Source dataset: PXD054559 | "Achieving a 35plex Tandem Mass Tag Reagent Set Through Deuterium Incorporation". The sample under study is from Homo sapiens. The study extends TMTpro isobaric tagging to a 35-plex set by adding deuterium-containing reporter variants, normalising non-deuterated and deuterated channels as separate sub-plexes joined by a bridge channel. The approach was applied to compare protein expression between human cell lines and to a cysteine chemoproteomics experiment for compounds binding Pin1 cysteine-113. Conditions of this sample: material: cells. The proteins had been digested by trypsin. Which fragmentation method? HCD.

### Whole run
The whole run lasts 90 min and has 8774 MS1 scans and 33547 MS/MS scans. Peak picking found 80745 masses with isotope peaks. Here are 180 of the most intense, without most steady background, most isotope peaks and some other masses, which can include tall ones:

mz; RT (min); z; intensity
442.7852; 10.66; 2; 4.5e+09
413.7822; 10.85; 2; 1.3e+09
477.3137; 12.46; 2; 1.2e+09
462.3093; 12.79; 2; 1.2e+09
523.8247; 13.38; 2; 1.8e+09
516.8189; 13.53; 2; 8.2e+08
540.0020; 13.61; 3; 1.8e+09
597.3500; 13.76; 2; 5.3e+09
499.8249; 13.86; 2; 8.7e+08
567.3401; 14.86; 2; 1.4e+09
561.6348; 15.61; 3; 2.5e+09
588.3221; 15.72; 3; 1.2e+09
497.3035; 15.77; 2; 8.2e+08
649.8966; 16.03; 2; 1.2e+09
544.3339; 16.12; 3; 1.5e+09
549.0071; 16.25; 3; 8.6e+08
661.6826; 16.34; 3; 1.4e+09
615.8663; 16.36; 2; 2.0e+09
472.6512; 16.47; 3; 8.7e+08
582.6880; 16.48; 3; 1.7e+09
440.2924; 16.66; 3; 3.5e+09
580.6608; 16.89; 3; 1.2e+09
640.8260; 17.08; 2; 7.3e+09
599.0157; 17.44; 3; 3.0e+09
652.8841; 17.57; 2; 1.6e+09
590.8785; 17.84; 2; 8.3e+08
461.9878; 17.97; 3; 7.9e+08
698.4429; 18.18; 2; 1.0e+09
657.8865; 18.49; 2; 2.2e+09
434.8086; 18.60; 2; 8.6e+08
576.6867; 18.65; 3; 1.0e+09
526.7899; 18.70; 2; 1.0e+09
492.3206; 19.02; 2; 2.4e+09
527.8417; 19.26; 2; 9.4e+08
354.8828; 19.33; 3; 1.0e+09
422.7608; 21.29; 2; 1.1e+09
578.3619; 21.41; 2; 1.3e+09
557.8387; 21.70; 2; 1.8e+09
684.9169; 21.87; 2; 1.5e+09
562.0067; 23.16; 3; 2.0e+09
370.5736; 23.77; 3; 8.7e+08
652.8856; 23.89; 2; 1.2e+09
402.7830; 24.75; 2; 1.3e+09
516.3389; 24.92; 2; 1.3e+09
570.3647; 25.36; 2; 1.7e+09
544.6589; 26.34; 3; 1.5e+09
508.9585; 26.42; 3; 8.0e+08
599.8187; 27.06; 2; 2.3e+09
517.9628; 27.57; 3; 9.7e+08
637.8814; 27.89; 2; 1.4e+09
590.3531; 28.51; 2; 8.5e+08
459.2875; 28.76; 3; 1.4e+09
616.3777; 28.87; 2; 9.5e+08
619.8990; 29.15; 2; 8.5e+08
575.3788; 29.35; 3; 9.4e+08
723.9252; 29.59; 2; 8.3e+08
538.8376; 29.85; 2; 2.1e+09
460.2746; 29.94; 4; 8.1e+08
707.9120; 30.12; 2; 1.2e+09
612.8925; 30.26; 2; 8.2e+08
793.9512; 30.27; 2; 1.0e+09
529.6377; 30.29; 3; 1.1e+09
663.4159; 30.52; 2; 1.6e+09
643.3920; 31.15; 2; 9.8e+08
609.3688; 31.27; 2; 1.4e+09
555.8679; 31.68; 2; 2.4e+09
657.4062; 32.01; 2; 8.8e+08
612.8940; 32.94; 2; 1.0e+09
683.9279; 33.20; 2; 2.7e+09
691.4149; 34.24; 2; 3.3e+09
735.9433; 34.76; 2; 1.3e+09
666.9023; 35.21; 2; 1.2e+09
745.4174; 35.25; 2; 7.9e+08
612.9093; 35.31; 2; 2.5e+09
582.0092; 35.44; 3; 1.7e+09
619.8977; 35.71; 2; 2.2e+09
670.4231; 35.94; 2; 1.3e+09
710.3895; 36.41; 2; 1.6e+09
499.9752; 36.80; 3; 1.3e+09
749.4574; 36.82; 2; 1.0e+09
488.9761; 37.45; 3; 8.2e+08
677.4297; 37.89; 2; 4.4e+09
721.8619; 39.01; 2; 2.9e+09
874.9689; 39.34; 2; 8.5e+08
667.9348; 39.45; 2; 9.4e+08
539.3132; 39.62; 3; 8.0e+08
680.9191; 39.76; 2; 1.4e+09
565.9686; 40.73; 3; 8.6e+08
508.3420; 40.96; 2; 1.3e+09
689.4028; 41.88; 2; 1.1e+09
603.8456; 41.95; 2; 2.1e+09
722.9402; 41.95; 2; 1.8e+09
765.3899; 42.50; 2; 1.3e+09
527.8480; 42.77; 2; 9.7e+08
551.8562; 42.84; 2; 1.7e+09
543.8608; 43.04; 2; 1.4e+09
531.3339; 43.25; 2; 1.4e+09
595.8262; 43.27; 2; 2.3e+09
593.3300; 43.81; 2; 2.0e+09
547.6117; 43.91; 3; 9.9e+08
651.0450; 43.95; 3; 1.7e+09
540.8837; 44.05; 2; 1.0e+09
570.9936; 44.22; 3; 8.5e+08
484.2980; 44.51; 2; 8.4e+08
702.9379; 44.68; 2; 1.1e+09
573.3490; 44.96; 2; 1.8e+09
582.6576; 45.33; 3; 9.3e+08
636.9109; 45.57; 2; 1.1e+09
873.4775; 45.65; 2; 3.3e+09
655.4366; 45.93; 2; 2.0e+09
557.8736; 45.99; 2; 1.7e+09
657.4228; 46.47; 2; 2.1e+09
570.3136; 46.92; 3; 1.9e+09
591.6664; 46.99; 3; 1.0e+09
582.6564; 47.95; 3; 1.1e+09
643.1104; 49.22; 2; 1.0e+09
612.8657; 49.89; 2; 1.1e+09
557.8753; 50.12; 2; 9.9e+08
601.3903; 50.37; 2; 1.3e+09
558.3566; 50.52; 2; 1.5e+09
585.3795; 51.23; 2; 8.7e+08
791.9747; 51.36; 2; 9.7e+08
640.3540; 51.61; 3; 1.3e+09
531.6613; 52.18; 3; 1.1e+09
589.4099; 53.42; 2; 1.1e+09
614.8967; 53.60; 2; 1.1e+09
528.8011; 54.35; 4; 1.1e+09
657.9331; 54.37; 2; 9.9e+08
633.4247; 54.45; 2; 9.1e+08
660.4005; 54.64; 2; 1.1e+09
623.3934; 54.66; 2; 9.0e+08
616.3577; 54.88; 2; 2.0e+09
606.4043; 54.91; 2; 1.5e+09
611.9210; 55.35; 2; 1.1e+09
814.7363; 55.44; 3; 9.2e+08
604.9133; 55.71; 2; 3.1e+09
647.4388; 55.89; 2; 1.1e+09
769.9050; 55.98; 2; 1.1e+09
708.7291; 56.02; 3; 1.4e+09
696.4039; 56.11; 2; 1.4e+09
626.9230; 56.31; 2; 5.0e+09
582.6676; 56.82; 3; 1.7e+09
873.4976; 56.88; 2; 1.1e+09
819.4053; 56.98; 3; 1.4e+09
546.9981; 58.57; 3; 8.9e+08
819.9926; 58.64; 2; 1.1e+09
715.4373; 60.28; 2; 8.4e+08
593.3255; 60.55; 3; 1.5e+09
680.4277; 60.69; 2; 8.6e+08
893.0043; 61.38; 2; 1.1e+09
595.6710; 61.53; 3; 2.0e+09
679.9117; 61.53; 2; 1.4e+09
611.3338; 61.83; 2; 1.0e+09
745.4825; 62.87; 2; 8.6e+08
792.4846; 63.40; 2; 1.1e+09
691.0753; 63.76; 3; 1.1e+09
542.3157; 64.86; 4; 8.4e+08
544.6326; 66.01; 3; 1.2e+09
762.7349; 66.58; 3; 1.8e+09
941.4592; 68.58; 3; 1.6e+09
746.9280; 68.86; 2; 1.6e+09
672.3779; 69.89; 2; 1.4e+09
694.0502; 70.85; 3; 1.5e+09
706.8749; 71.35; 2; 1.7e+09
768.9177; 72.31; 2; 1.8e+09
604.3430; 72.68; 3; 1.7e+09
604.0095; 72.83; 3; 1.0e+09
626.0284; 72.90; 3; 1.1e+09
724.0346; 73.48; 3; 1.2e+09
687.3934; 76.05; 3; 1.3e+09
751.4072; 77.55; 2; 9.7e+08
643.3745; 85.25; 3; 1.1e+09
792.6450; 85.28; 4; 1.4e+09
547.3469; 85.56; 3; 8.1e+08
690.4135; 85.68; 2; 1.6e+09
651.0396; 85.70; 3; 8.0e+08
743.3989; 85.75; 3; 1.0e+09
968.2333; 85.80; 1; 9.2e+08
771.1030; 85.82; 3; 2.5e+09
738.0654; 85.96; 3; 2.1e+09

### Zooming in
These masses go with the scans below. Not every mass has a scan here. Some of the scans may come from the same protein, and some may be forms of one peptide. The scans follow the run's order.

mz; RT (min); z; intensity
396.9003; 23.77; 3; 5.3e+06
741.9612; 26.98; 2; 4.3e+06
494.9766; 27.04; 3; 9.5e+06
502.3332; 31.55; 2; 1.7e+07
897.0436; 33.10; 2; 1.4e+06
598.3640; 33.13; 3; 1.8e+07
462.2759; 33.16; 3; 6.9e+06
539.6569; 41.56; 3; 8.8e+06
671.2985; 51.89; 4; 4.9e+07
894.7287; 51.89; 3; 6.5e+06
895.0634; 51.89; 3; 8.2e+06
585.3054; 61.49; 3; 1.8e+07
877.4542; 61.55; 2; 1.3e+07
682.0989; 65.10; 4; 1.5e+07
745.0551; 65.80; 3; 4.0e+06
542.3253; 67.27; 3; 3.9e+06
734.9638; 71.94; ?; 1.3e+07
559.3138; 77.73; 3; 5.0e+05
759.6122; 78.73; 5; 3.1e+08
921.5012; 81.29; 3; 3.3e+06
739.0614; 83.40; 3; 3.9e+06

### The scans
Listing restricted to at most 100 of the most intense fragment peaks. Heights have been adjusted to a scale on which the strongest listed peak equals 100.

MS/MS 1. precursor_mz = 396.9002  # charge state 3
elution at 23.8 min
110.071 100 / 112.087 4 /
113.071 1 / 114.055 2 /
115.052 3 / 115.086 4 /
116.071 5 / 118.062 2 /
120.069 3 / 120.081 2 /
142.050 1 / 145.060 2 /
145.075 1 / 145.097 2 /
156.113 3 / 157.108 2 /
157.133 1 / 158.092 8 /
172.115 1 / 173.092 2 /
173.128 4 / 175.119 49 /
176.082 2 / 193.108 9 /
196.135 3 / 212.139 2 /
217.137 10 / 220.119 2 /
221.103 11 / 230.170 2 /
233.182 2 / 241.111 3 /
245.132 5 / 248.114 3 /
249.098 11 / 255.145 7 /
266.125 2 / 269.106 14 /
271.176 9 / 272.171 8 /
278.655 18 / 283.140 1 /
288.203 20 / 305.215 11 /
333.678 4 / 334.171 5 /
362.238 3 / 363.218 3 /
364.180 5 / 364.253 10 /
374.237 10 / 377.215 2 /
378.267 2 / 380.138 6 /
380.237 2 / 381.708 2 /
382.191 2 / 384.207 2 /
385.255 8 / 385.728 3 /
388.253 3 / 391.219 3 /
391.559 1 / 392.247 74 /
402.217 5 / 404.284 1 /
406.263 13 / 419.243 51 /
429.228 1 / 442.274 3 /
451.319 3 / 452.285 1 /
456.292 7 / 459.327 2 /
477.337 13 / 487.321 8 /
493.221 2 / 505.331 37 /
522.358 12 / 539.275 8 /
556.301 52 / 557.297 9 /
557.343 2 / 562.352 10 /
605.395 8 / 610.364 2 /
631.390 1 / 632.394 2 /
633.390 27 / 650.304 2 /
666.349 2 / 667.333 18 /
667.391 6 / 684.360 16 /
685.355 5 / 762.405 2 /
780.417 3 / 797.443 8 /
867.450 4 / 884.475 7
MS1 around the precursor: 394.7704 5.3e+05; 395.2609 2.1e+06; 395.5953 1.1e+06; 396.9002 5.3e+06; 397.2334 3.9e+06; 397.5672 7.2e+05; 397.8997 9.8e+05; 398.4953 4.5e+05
Call: [TMTpro]-SIQHFPR [leaning, 75%]
Matched peaks: imm H 110.071, imm R-NH3 112.087, imm F 120.081, y1-H2O+ 157.108, y1-NH3+ 158.092, y1+ 175.119, y2-NH3+ 255.145, internal QH 266.125, y2+ 272.171, y4++ 278.655, tag ion 305.215, y5-NH3++ 334.171, a1+ 364.253, b4-NH3++ 377.215, internal HFP 382.191, b4++ 385.728, parent-NH3+++ 391.219, b1+ 392.247, y3-NH3+ 402.217, y3+ 419.243, a2+ 477.337, b2-H2O+ 487.321, b2+ 505.331, y4-NH3+ 539.275, y4+ 556.301, a3+ 605.395, b3+ 633.390, y5-NH3+ 667.333, y5+ 684.360, y6-NH3+ 780.417, y6+ 797.443

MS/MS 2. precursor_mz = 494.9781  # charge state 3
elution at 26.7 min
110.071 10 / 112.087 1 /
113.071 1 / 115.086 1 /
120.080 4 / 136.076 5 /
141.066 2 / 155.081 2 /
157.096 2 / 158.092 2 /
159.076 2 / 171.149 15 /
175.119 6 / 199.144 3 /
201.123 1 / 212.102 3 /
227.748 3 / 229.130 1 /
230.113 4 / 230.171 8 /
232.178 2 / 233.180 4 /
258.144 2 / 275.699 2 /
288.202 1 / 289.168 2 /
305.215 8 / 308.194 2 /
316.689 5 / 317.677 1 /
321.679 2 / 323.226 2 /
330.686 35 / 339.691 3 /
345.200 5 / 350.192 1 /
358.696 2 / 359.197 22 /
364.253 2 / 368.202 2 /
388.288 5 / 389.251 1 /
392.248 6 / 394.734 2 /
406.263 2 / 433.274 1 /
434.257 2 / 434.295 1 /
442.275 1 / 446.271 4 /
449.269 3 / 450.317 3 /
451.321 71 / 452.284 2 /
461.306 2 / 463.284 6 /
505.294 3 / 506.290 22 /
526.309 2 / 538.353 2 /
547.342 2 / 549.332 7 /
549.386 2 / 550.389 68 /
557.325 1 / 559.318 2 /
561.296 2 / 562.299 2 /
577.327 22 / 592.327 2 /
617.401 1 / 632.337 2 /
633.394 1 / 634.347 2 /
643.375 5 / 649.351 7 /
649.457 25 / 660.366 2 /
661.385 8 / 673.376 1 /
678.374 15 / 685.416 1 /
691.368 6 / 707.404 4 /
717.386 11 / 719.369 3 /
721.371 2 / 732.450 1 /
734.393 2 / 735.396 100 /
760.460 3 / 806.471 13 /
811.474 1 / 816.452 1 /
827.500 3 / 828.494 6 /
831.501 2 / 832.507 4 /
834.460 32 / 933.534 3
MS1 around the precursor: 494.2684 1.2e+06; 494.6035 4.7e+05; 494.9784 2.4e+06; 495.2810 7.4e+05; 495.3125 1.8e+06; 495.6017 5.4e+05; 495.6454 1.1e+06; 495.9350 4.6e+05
Call: [TMTpro]-SGGATGVVVK[TMTpro] [confident, 99%]
Matched peaks: internal TG-H2O 141.066, internal GV 157.096, internal TG 159.076, internal VV-CO 171.149, internal VV 199.144, internal GAT-H2O 212.102, internal GAT 230.113, internal TGV 258.144, y2++ 275.699, tag ion 305.215, a1+ 364.253, b1+ 392.248, y1-NH3+ 434.295, b2+ 449.269, y1+ 451.321, b3+ 506.290, a4+ 549.332, y2+ 550.389, b4-H2O+ 559.318, b4+ 577.327, y3+ 649.457, b5-H2O+ 660.366, b5+ 678.374, a6+ 707.404, b6-H2O+ 717.386, b6+ 735.396, a7+ 806.471, b7-H2O+ 816.452, b7+ 834.460, b8+ 933.534

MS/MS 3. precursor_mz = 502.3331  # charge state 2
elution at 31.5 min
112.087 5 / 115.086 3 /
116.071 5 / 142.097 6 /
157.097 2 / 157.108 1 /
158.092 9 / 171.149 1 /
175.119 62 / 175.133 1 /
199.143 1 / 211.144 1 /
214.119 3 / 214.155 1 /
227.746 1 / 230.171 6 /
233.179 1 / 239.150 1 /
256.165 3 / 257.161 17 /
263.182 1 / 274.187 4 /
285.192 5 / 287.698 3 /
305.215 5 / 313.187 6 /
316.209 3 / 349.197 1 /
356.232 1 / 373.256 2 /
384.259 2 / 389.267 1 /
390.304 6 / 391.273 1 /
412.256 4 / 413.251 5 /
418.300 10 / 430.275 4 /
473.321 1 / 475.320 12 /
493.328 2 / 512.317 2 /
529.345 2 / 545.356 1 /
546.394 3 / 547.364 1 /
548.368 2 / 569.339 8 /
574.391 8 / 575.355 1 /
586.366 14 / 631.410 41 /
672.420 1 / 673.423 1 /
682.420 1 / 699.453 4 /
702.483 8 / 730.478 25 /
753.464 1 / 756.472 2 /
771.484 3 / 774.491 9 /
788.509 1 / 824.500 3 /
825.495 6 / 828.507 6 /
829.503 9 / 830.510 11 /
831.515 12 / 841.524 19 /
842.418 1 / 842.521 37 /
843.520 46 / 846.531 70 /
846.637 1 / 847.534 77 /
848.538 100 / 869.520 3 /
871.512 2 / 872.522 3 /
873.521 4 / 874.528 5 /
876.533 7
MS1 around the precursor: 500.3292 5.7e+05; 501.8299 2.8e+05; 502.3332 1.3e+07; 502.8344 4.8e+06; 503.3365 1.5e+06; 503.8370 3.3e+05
Call: [TMTpro]-IGVGVVR [confident, 99%]
Matched peaks: imm R-NH3 112.087, y1-H2O+ 157.108, y1-NH3+ 158.092, y1+ 175.119, internal GVG 214.119, internal VGV 256.165, y2-NH3+ 257.161, y2+ 274.187, tag ion 305.215, internal GVGV 313.187, y3-NH3+ 356.232, y3+ 373.256, a1+ 390.304, y4-NH3+ 413.251, b1+ 418.300, y4+ 430.275, b2+ 475.320, parent-H2O++ 493.328, y5-NH3+ 512.317, y5+ 529.345, a3+ 546.394, y6-NH3+ 569.339, b3+ 574.391, y6+ 586.366, b4+ 631.410, a5+ 702.483, b5+ 730.478

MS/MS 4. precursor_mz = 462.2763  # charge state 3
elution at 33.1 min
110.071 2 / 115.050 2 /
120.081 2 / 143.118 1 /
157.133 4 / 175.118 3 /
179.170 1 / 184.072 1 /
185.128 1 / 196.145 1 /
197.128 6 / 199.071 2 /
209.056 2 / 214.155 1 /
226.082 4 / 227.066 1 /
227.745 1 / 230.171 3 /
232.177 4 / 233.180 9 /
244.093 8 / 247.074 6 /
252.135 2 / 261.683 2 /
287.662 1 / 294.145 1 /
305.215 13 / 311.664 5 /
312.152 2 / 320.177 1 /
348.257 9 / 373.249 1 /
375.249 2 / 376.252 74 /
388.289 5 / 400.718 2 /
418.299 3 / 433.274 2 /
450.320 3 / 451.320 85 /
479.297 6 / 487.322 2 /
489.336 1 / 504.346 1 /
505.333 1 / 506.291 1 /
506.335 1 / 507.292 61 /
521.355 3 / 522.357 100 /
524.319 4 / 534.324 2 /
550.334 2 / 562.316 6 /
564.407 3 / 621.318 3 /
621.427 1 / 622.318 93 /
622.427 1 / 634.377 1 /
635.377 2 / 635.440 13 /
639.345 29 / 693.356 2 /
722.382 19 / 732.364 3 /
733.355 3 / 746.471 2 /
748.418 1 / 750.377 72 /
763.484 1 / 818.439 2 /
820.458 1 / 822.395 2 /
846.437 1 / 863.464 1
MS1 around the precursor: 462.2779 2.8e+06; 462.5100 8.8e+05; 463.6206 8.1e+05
Call: [TMTpro]-AMDQLAK[TMTpro] [confident, 99%]
Matched peaks: internal LA-CO 157.133, internal LA 185.128, internal DQ 244.093, internal MD 247.074, y2++ 261.683, tag ion 305.215, a1+ 348.257, b1+ 376.252, y1+ 451.320, a2+ 479.297, y2-H2O+ 504.346, y2-NH3+ 505.333, b2+ 507.292, y2+ 522.357, b3+ 622.318, y3+ 635.440, a4+ 722.382, b4-H2O+ 732.364, b4-NH3+ 733.355, y4-NH3+ 746.471, b4+ 750.377, b5-NH3+ 846.437, b5+ 863.464

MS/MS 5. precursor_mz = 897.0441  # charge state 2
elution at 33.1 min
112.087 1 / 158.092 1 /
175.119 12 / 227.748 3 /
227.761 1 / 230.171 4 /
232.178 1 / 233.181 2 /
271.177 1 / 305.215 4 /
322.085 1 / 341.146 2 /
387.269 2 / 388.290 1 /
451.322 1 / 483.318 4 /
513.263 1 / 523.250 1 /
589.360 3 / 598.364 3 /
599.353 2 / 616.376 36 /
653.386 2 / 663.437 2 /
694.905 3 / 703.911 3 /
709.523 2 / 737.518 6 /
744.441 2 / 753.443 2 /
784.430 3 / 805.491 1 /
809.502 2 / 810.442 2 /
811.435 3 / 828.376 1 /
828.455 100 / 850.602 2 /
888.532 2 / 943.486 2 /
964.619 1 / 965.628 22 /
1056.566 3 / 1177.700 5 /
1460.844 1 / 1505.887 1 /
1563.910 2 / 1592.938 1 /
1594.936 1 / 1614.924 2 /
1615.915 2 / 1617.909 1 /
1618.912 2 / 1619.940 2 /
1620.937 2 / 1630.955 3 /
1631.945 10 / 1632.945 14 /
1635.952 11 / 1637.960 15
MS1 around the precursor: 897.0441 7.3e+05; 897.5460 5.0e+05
Call: [TMTpro]-K[TMTpro]IDPDQTVIR [confident, 99%]
Matched peaks: imm R-NH3 112.087, y1-NH3+ 158.092, y1+ 175.119, y2-NH3+ 271.177, tag ion 305.215, internal PDQ 341.146, y3+ 387.269, b5++ 589.360, y5-H2O+ 598.364, y5-NH3+ 599.353, y5+ 616.376, b6++ 653.386, b7-H2O++ 694.905, b7++ 703.911, a1+ 709.523, b1+ 737.518, b8-H2O++ 744.441, b8++ 753.443, y7-H2O+ 810.442, y7-NH3+ 811.435, y7+ 828.455, b2+ 850.602, parent-NH3++ 888.532, y8+ 943.486, b3+ 965.628, y9+ 1056.566, b5+ 1177.700, b8+ 1505.887

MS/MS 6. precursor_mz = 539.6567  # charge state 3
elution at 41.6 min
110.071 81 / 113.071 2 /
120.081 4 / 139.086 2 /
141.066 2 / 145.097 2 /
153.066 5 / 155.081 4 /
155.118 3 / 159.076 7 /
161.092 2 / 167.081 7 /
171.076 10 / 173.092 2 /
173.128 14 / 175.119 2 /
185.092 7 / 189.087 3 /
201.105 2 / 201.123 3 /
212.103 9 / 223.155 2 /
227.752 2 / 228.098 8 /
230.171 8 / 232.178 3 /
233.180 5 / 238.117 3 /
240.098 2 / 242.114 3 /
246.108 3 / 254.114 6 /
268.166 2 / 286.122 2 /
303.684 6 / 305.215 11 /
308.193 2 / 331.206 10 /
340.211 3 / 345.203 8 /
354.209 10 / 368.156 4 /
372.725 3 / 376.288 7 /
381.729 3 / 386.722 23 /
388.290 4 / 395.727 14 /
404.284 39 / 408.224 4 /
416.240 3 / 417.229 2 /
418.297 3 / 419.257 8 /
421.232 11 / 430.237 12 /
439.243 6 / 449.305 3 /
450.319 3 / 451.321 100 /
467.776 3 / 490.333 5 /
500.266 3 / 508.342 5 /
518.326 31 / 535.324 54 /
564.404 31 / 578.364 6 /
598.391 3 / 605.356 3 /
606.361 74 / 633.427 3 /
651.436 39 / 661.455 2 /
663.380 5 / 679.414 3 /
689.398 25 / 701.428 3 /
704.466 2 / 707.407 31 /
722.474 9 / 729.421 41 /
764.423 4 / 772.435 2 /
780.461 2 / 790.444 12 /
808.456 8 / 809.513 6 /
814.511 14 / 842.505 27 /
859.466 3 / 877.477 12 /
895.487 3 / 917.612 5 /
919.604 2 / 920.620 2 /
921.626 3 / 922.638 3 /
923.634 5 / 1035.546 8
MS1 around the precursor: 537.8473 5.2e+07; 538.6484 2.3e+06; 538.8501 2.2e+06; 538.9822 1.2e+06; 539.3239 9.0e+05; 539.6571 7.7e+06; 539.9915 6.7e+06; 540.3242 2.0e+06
Call: [TMTpro]-VMATTSASLK[TMTpro] [confident, 99%]
Matched peaks: internal SA-H2O 141.066, internal AT-CO 145.097, internal AT-H2O 155.081, internal SA 159.076, internal TS-CO 161.092, internal TS-H2O 171.076, internal AT 173.092, internal SL-CO 173.128, internal TS 189.087, internal SL 201.123, internal SAS-H2O 228.098, internal SAS 246.108, tag ion 305.215, a1+ 376.288, b1+ 404.284, y1+ 451.321, b2+ 535.324, y2+ 564.404, a3+ 578.364, b3+ 606.361, y3-H2O+ 633.427, y3+ 651.436, a4+ 679.414, b4-H2O+ 689.398, y4-H2O+ 704.466, b4+ 707.407, y4+ 722.474, a5+ 780.461, b5-H2O+ 790.444, b5+ 808.456, y5+ 809.513, b6-H2O+ 877.477, b6+ 895.487, b8-H2O+ 1035.546

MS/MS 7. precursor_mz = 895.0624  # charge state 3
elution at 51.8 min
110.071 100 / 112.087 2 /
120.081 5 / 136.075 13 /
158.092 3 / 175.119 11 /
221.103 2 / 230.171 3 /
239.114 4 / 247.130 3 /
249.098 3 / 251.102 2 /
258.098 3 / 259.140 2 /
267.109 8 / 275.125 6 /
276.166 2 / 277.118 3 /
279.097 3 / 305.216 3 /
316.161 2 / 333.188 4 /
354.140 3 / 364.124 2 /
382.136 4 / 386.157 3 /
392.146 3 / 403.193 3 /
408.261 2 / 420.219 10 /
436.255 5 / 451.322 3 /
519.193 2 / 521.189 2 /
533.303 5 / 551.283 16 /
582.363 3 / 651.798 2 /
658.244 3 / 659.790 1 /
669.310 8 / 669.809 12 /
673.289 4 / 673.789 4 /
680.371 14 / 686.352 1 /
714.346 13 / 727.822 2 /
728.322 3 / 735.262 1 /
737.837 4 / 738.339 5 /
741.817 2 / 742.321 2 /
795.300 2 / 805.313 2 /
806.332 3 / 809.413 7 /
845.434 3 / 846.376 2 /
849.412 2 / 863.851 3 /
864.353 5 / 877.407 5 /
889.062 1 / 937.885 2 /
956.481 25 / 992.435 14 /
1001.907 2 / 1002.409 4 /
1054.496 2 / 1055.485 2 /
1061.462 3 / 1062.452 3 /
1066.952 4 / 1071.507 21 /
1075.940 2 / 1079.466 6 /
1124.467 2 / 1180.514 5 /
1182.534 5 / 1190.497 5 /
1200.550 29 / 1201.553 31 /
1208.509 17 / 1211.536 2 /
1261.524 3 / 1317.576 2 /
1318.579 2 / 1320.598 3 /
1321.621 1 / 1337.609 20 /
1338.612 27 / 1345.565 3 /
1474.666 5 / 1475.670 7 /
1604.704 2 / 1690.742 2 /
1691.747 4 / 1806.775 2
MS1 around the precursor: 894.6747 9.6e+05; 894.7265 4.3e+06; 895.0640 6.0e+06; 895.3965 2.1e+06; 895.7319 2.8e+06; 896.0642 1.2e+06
Call: [TMTpro]-MDYYDSEHHEDFEFISGTR selected as M+1 [confident, 99%]
Matched peaks: imm H 110.071, imm R-NH3 112.087, imm F 120.081, imm Y 136.075, y1-NH3+ 158.092, y1+ 175.119, internal EH-CO 239.114, internal HH-CO 247.130, internal EH-H2O 249.098, internal DY-CO 251.102, y2-NH3+ 259.140, internal EH 267.109, internal HH 275.125, y2+ 276.166, internal FE 277.118, internal DY 279.097, tag ion 305.216, y3-NH3+ 316.161, y3+ 333.188, internal SEH 354.140, internal HED-H2O 364.124, internal HED 382.136, internal EDF 392.146, y4-NH3+ 403.193, a1+ 408.261, y4+ 420.219, b1+ 436.255, internal HHED 519.193, internal EDFE 521.189, y5+ 533.303, b2+ 551.283, y11++ 669.310, y11++ isotope 669.809, b8++ 673.289, b8++ isotope 673.789, y6+ 680.371, a3+ 686.352, b3+ 714.346, y12++ 737.837, y12++ isotope 738.339, b9++ 741.817, b9++ isotope 742.321, b10++ 806.332, y7+ 809.413, a4+ 849.412, b11++ 863.851, b11++ isotope 864.353, b4+ 877.407, y8+ 956.481, b5+ 992.435, b13++ 1001.907, b13++ isotope 1002.409, b6-H2O+ 1061.462, y9+ 1071.507, b6+ 1079.466, a7+ 1180.514, y10-H2O+ 1182.534, b7-H2O+ 1190.497, y10+ 1200.550, y10+ isotope 1201.553, b7+ 1208.509, a8+ 1317.576, a8+ isotope 1318.579, y11+ 1337.609, y11+ isotope 1338.612, b8+ 1345.565, y12+ 1474.666, y12+ isotope 1475.670, y14+ 1690.742, y14+ isotope 1691.747

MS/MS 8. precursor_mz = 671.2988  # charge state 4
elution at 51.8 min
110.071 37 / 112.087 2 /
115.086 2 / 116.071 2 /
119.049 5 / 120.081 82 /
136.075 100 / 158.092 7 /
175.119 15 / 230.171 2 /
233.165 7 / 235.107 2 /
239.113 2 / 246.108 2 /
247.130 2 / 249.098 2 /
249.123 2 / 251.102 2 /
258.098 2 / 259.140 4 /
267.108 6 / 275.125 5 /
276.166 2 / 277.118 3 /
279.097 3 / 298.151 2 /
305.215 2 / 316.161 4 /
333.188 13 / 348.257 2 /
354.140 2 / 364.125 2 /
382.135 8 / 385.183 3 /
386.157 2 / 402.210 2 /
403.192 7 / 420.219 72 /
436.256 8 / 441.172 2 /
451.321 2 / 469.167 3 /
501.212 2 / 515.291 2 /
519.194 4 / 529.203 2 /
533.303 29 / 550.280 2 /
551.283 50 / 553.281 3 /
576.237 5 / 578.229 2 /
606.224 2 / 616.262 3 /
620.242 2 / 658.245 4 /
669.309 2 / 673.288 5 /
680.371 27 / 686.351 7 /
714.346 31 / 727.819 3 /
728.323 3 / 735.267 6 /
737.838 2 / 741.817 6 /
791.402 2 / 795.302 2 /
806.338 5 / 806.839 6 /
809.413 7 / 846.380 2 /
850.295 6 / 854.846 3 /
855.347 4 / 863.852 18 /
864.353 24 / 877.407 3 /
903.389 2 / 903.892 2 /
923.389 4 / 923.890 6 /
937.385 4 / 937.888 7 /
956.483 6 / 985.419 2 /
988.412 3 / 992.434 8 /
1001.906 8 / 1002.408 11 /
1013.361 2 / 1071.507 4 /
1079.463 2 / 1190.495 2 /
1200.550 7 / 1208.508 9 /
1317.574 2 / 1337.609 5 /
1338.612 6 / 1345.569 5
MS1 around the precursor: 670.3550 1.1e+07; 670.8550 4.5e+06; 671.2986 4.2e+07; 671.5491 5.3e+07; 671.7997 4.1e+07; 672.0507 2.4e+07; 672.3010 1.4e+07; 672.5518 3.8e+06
Call: [TMTpro]-MDYYDSEHHEDFEFISGTR [confident, 99%]
Matched peaks: imm H 110.071, imm R-NH3 112.087, imm F 120.081, imm Y 136.075, y1-NH3+ 158.092, y1+ 175.119, internal EH-CO 239.113, internal SGT 246.108, internal HH-CO 247.130, internal EH-H2O 249.098, internal FE-CO 249.123, internal DY-CO 251.102, y2-NH3+ 259.140, internal EH 267.108, internal HH 275.125, y2+ 276.166, internal FE 277.118, internal DY 279.097, tag ion 305.215, y3-NH3+ 316.161, y3+ 333.188, internal SEH 354.140, internal HED-H2O 364.125, internal HED 382.135, y4-H2O+ 402.210, y4-NH3+ 403.192, y4+ 420.219, b1+ 436.256, internal DSEH 469.167, y5-H2O+ 515.291, internal HHED 519.194, internal HEDF 529.203, y5+ 533.303, b2+ 551.283, b11+++ 576.237, y11++ 669.309, b8++ 673.288, y6+ 680.371, a3+ 686.351, b3+ 714.346, y12++ 737.838, b9++ 741.817, y7-H2O+ 791.402, b10++ 806.338, b10++ isotope 806.839, y7+ 809.413, b11-H2O++ 854.846, b11-H2O++ isotope 855.347, b11++ 863.852, b11++ isotope 864.353, b4+ 877.407, y15++ 903.389, y15++ isotope 903.892, b12++ 937.385, b12++ isotope 937.888, y8+ 956.483, b5+ 992.434, b13++ 1001.906, b13++ isotope 1002.408, y9+ 1071.507, b6+ 1079.463, b7-H2O+ 1190.495, y10+ 1200.550, b7+ 1208.508, a8+ 1317.574, y11+ 1337.609, y11+ isotope 1338.612, b8+ 1345.569

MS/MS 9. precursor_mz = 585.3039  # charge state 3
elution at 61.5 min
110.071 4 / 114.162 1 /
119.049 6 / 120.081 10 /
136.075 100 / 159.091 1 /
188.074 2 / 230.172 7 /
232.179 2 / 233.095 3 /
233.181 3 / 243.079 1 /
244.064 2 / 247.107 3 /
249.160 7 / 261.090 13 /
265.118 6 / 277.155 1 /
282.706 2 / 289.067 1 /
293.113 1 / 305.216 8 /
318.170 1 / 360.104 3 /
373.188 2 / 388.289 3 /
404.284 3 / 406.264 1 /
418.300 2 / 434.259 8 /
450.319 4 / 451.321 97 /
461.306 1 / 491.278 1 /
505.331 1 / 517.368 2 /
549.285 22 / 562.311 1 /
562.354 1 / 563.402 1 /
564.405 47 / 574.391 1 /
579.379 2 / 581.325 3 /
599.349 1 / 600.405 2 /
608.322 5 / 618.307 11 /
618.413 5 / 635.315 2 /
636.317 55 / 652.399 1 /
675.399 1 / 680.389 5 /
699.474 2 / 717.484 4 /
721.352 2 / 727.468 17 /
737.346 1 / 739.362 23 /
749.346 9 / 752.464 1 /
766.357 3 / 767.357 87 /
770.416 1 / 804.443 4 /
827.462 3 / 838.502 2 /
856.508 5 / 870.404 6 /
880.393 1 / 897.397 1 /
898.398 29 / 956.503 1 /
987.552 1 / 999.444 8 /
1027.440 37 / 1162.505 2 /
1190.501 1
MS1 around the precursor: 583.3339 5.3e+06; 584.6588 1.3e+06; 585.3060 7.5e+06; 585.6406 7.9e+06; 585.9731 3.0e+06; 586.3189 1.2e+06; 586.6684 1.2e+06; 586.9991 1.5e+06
Call: [TMTpro]-EDSMMEYLK[TMTpro] [confident, 99%]
Matched peaks: imm Y 136.075, internal ME-CO 233.095, internal ME-H2O 243.079, internal YL-CO 249.160, internal ME 261.090, internal EY-CO 265.118, internal YL 277.155, y2++ 282.706, internal EY 293.113, tag ion 305.216, a1+ 406.264, b1+ 434.259, y1+ 451.321, b2+ 549.285, y2+ 564.405, a3+ 608.322, b3-H2O+ 618.307, b3+ 636.317, y3+ 727.468, a4+ 739.362, b4-H2O+ 749.346, b4+ 767.357, y4-H2O+ 838.502, y4+ 856.508, a5+ 870.404, b5-H2O+ 880.393, b5+ 898.398, y5+ 987.552, a6+ 999.444, b6+ 1027.440, a7+ 1162.505, b7+ 1190.501

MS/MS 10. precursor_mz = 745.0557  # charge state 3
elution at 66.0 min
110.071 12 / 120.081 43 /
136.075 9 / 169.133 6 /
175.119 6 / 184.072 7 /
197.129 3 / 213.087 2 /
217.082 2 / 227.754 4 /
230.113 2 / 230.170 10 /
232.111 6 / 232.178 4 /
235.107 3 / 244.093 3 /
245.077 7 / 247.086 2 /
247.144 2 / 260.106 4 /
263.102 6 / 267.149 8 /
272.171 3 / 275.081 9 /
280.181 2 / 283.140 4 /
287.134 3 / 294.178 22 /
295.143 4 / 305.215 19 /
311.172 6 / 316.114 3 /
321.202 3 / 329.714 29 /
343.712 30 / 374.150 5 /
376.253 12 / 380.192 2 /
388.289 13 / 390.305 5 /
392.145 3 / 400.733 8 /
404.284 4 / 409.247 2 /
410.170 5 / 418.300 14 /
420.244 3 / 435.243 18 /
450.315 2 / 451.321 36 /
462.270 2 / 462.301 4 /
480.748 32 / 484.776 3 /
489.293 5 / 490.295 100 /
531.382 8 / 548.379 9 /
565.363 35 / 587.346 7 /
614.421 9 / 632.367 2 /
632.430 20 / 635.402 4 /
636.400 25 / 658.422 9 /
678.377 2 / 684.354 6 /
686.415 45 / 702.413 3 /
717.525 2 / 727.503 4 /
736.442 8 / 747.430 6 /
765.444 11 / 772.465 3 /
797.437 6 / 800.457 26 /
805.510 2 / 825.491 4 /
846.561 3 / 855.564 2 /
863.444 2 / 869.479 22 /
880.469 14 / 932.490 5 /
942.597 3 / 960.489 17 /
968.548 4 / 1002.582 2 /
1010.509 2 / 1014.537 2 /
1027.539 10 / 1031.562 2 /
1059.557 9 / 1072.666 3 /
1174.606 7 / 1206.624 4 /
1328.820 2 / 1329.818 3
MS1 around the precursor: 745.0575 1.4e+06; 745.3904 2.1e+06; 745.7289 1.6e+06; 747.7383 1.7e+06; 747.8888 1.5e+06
Call: [TMTpro]-ANPVNC[Carbamidomethyl]VFFDEANK[TMTpro] [confident, 99%]
Matched peaks: imm F 120.081, internal PV-CO 169.133, internal PV 197.129, internal DE-CO 217.082, internal C[Carbamidomethyl]V-CO 232.111, internal FD-CO 235.107, internal DE 245.077, internal NC[Carbamidomethyl]-CO 247.086, internal VF 247.144, internal C[Carbamidomethyl]V 260.106, internal FD 263.102, internal FF-CO 267.149, internal NC[Carbamidomethyl] 275.081, internal FF 295.143, tag ion 305.215, internal NPV 311.172, internal DEA 316.114, internal VNC[Carbamidomethyl] 374.150, b1+ 376.253, internal FDE 392.145, internal FFD 410.170, y1+ 451.321, a2+ 462.301, b2+ 490.295, y2+ 565.363, b3+ 587.346, y3+ 636.400, a4+ 658.422, b4+ 686.415, y4-H2O+ 747.430, y4+ 765.444, a5+ 772.465, b5+ 800.457, y5-NH3+ 863.444, y5+ 880.469, a6+ 932.490, b6+ 960.489, y6-NH3+ 1010.509, y6+ 1027.539, a7+ 1031.562, b7+ 1059.557, y7+ 1174.606, b8+ 1206.624

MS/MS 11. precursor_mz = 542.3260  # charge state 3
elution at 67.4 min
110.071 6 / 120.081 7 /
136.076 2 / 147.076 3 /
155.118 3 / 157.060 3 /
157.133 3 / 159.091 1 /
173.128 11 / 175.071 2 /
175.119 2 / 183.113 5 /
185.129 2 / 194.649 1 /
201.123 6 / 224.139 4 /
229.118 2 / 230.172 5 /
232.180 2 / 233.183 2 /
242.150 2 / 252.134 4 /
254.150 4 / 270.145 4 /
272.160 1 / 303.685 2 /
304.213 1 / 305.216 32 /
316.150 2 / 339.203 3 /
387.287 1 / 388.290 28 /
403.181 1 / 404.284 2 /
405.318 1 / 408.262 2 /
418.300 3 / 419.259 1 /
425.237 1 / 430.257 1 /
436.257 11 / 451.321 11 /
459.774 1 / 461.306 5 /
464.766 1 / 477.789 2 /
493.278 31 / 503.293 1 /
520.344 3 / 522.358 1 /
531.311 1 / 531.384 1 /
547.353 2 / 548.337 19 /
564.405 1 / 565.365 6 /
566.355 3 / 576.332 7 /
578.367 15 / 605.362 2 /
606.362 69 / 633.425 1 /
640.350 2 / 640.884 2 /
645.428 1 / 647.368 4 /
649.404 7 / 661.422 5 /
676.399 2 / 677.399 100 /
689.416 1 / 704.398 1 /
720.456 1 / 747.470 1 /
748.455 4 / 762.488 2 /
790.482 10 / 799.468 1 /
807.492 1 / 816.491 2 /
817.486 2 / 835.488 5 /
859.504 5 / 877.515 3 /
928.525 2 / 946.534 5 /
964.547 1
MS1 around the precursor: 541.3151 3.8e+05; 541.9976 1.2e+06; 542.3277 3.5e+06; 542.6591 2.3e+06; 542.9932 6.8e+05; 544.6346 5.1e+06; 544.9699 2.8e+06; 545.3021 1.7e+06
Call: [TMTpro]-MGLALSSLN[Ammonia-loss]K[TMTpro] [leaning, 75%]
Matched peaks: internal SS-CO 147.076, internal SS-H2O 157.060, internal LA-CO 157.133, internal LS-CO 173.128, internal SS 175.071, internal LS-H2O 183.113, internal LA 185.129, internal LS 201.123, internal GLA 242.150, internal ALS-H2O 254.150, internal ALS 272.160, tag ion 305.216, a1+ 408.262, b1+ 436.257, y1+ 451.321, b2+ 493.278, y2-NH3+ 531.311, y2+ 548.337, a3+ 578.367, b3+ 606.362, a4+ 649.404, y3+ 661.422, b4+ 677.399, y4+ 748.455, a5+ 762.488, b5+ 790.482, y5+ 835.488, b6-H2O+ 859.504, b6+ 877.515, b7-H2O+ 946.534, b7+ 964.547

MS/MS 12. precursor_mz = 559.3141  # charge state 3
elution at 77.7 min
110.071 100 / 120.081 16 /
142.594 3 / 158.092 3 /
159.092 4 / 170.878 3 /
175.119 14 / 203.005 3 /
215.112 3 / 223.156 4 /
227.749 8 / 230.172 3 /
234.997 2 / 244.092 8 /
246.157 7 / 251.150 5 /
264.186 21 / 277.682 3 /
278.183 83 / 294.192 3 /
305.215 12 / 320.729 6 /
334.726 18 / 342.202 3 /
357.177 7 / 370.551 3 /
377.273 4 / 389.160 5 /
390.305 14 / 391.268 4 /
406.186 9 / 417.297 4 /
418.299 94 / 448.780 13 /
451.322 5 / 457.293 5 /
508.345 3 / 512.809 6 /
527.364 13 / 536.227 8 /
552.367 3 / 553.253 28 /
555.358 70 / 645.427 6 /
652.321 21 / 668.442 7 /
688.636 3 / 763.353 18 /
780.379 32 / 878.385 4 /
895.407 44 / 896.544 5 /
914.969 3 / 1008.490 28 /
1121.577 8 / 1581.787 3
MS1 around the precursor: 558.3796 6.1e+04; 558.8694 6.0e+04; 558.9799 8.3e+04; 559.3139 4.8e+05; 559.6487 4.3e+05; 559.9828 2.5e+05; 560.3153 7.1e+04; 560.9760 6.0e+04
Call: [TMTpro]-LHLLDQVFC[Carbamidomethyl]AR [confident, 99%]
Matched peaks: imm H 110.071, imm F 120.081, y1-NH3+ 158.092, y1+ 175.119, internal HL-CO 223.156, internal DQ 244.092, y2+ 246.157, internal HL 251.150, b2++ 278.183, tag ion 305.215, b3++ 334.726, internal LLD 342.202, internal LDQ 357.177, y3-NH3+ 389.160, a1+ 390.305, b4++ 391.268, y3+ 406.186, b1+ 418.299, b5++ 448.780, b6++ 512.809, a2+ 527.364, y4-NH3+ 536.227, y4+ 553.253, b2+ 555.358, y5+ 652.321, b3+ 668.442, y6-NH3+ 763.353, y6+ 780.379, y7-NH3+ 878.385, y7+ 895.407, b5+ 896.544, y8+ 1008.490, y9+ 1121.577

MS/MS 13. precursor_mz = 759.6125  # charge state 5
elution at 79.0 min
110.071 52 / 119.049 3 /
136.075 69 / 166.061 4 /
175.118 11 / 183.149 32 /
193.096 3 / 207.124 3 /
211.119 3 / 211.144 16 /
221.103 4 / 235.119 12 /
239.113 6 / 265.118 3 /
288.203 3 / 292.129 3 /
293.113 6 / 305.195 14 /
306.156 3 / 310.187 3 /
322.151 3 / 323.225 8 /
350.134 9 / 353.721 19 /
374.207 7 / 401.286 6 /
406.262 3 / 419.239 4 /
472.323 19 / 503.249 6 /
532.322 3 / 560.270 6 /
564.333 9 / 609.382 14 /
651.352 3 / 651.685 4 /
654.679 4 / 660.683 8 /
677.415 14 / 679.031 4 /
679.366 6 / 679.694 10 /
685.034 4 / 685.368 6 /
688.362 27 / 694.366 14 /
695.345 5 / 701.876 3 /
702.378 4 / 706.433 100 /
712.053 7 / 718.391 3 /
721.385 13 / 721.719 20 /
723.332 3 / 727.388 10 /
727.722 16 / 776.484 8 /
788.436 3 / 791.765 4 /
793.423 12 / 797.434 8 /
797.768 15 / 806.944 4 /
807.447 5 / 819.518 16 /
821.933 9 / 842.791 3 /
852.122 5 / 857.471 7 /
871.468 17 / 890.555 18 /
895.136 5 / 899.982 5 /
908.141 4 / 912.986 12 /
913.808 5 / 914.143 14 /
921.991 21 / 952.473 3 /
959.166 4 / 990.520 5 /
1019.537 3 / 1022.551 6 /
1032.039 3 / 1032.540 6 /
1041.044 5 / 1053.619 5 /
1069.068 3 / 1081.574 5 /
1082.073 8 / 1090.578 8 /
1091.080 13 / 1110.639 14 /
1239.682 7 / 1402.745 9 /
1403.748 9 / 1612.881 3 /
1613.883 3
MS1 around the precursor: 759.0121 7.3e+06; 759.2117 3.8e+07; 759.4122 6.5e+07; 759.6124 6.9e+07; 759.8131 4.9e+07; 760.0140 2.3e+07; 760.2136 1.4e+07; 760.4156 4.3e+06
Call: unidentified

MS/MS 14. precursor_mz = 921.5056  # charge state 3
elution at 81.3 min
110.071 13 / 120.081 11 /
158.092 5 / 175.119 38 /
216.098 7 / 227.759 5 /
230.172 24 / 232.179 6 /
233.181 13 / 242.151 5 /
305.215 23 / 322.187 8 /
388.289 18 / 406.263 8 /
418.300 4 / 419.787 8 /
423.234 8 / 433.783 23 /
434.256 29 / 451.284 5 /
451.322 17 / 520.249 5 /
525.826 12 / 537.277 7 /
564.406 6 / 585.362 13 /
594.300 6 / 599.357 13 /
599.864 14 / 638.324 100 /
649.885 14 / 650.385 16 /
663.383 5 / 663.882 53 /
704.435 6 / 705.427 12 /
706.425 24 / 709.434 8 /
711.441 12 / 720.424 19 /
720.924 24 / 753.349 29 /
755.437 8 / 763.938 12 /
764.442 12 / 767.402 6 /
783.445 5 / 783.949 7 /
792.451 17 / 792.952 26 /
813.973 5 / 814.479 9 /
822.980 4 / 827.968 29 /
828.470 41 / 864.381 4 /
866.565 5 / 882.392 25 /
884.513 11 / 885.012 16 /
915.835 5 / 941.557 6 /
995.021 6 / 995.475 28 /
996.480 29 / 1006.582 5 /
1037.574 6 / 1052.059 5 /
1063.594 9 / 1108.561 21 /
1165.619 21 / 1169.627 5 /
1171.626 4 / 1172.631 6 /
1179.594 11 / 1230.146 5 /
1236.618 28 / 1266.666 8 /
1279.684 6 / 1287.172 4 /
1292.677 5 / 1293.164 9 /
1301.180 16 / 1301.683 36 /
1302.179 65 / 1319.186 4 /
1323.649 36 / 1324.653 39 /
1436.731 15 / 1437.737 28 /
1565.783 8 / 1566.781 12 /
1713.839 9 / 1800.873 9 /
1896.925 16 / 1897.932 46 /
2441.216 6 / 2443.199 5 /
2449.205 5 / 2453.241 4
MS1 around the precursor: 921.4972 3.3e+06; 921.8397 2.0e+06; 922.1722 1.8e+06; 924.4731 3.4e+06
Call: [TMTpro]-EK[TMTpro]PSFELSGALLEDTNTFR [fairly confident, 90%]
Matched peaks: imm F 120.081, y1-NH3+ 158.092, y1+ 175.119, internal TN 216.098, internal GAL 242.151, tag ion 305.215, y2+ 322.187, a1+ 406.263, y3+ 423.234, b2++ 433.783, b1+ 434.256, y4-NH3+ 520.249, b4++ 525.826, y4+ 537.277, b5++ 599.357, b5++ isotope 599.864, y5+ 638.324, b6++ 663.882, b7++ 720.424, b7++ isotope 720.924, y6+ 753.349, b8++ 763.938, b8++ isotope 764.442, b9-H2O++ 783.445, b9-H2O++ isotope 783.949, b9++ 792.451, b9++ isotope 792.952, b10++ 827.968, b10++ isotope 828.470, y7-H2O+ 864.381, b2+ 866.565, y7+ 882.392, b11++ 884.513, b11++ isotope 885.012, parent-NH3+++ 915.835, y8+ 995.475, y8+ isotope 996.480, y9+ 1108.561, y10+ 1179.594, y11+ 1236.618, y12+ 1323.649, y12+ isotope 1324.653, y13+ 1436.731, y14+ 1565.783, y14+ isotope 1566.781, y17+ 1896.925

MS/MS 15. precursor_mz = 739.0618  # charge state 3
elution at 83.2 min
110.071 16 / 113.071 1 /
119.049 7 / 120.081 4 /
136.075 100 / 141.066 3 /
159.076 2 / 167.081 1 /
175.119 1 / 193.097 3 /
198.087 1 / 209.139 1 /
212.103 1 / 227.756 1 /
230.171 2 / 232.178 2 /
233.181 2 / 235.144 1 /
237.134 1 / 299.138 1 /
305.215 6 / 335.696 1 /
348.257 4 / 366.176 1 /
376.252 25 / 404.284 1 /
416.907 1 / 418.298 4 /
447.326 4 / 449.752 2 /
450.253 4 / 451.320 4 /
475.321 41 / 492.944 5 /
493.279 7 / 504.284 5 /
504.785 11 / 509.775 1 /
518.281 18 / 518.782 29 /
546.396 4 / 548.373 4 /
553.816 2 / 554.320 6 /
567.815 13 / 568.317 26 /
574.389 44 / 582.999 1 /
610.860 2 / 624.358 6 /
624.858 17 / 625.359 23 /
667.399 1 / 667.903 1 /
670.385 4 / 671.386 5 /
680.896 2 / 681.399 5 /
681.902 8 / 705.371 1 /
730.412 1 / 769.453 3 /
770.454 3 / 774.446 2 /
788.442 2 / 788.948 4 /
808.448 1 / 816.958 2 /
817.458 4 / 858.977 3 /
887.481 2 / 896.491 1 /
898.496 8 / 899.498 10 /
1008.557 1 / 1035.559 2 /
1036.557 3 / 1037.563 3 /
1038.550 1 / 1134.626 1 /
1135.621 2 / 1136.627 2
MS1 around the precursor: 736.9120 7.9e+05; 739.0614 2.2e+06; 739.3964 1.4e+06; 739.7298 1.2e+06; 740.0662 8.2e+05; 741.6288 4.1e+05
Call: unknown

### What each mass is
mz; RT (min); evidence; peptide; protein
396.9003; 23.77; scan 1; [TMTpro]-SIQHFPR (uncertain); -
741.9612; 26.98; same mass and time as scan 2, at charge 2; [TMTpro]-SGGATGVVVK[TMTpro]; RMC1
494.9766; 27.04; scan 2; [TMTpro]-SGGATGVVVK[TMTpro]; RMC1
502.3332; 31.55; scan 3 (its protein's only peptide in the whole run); [TMTpro]-IGVGVVR; OSGEP (rests on one peptide)
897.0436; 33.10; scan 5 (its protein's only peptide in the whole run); [TMTpro]-K[TMTpro]IDPDQTVIR; ZFYVE16 (rests on one peptide)
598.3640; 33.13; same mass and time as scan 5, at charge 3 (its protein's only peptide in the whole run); [TMTpro]-K[TMTpro]IDPDQTVIR; ZFYVE16 (rests on one peptide)
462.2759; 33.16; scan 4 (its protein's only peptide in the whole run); [TMTpro]-AMDQLAK[TMTpro]; ADIRF (rests on one peptide)
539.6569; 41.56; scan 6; [TMTpro]-VMATTSASLK[TMTpro]; CLIP1
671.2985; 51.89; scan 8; [TMTpro]-MDYYDSEHHEDFEFISGTR; PAPSS1
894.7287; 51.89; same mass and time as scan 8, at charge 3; [TMTpro]-MDYYDSEHHEDFEFISGTR; PAPSS1
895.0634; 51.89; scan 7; [TMTpro]-MDYYDSEHHEDFEFISGTR selected as M+1; PAPSS1
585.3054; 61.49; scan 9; [TMTpro]-EDSMMEYLK[TMTpro]; RDX
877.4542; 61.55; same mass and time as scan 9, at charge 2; [TMTpro]-EDSMMEYLK[TMTpro]; RDX
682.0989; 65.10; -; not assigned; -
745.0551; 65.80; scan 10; [TMTpro]-ANPVNC[Carbamidomethyl]VFFDEANK[TMTpro]; RMC1
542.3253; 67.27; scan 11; [TMTpro]-MGLALSSLN[Ammonia-loss]K[TMTpro] (uncertain); SGTA, if the peptide is right
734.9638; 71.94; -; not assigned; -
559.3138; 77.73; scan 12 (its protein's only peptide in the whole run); [TMTpro]-LHLLDQVFC[Carbamidomethyl]AR; FGD1 (rests on one peptide)
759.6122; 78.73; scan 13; not assigned; -
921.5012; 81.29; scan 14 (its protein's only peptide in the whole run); [TMTpro]-EK[TMTpro]PSFELSGALLEDTNTFR; SNIP1 (rests on one peptide)
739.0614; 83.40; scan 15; not assigned; -

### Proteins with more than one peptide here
- Scans 2 and 10: 2 peptides of Regulator of MON1-CCZ1 complex (RMC1, Q96DM3). These scans cover residues 20-33 and 40-49 of its 657 residues.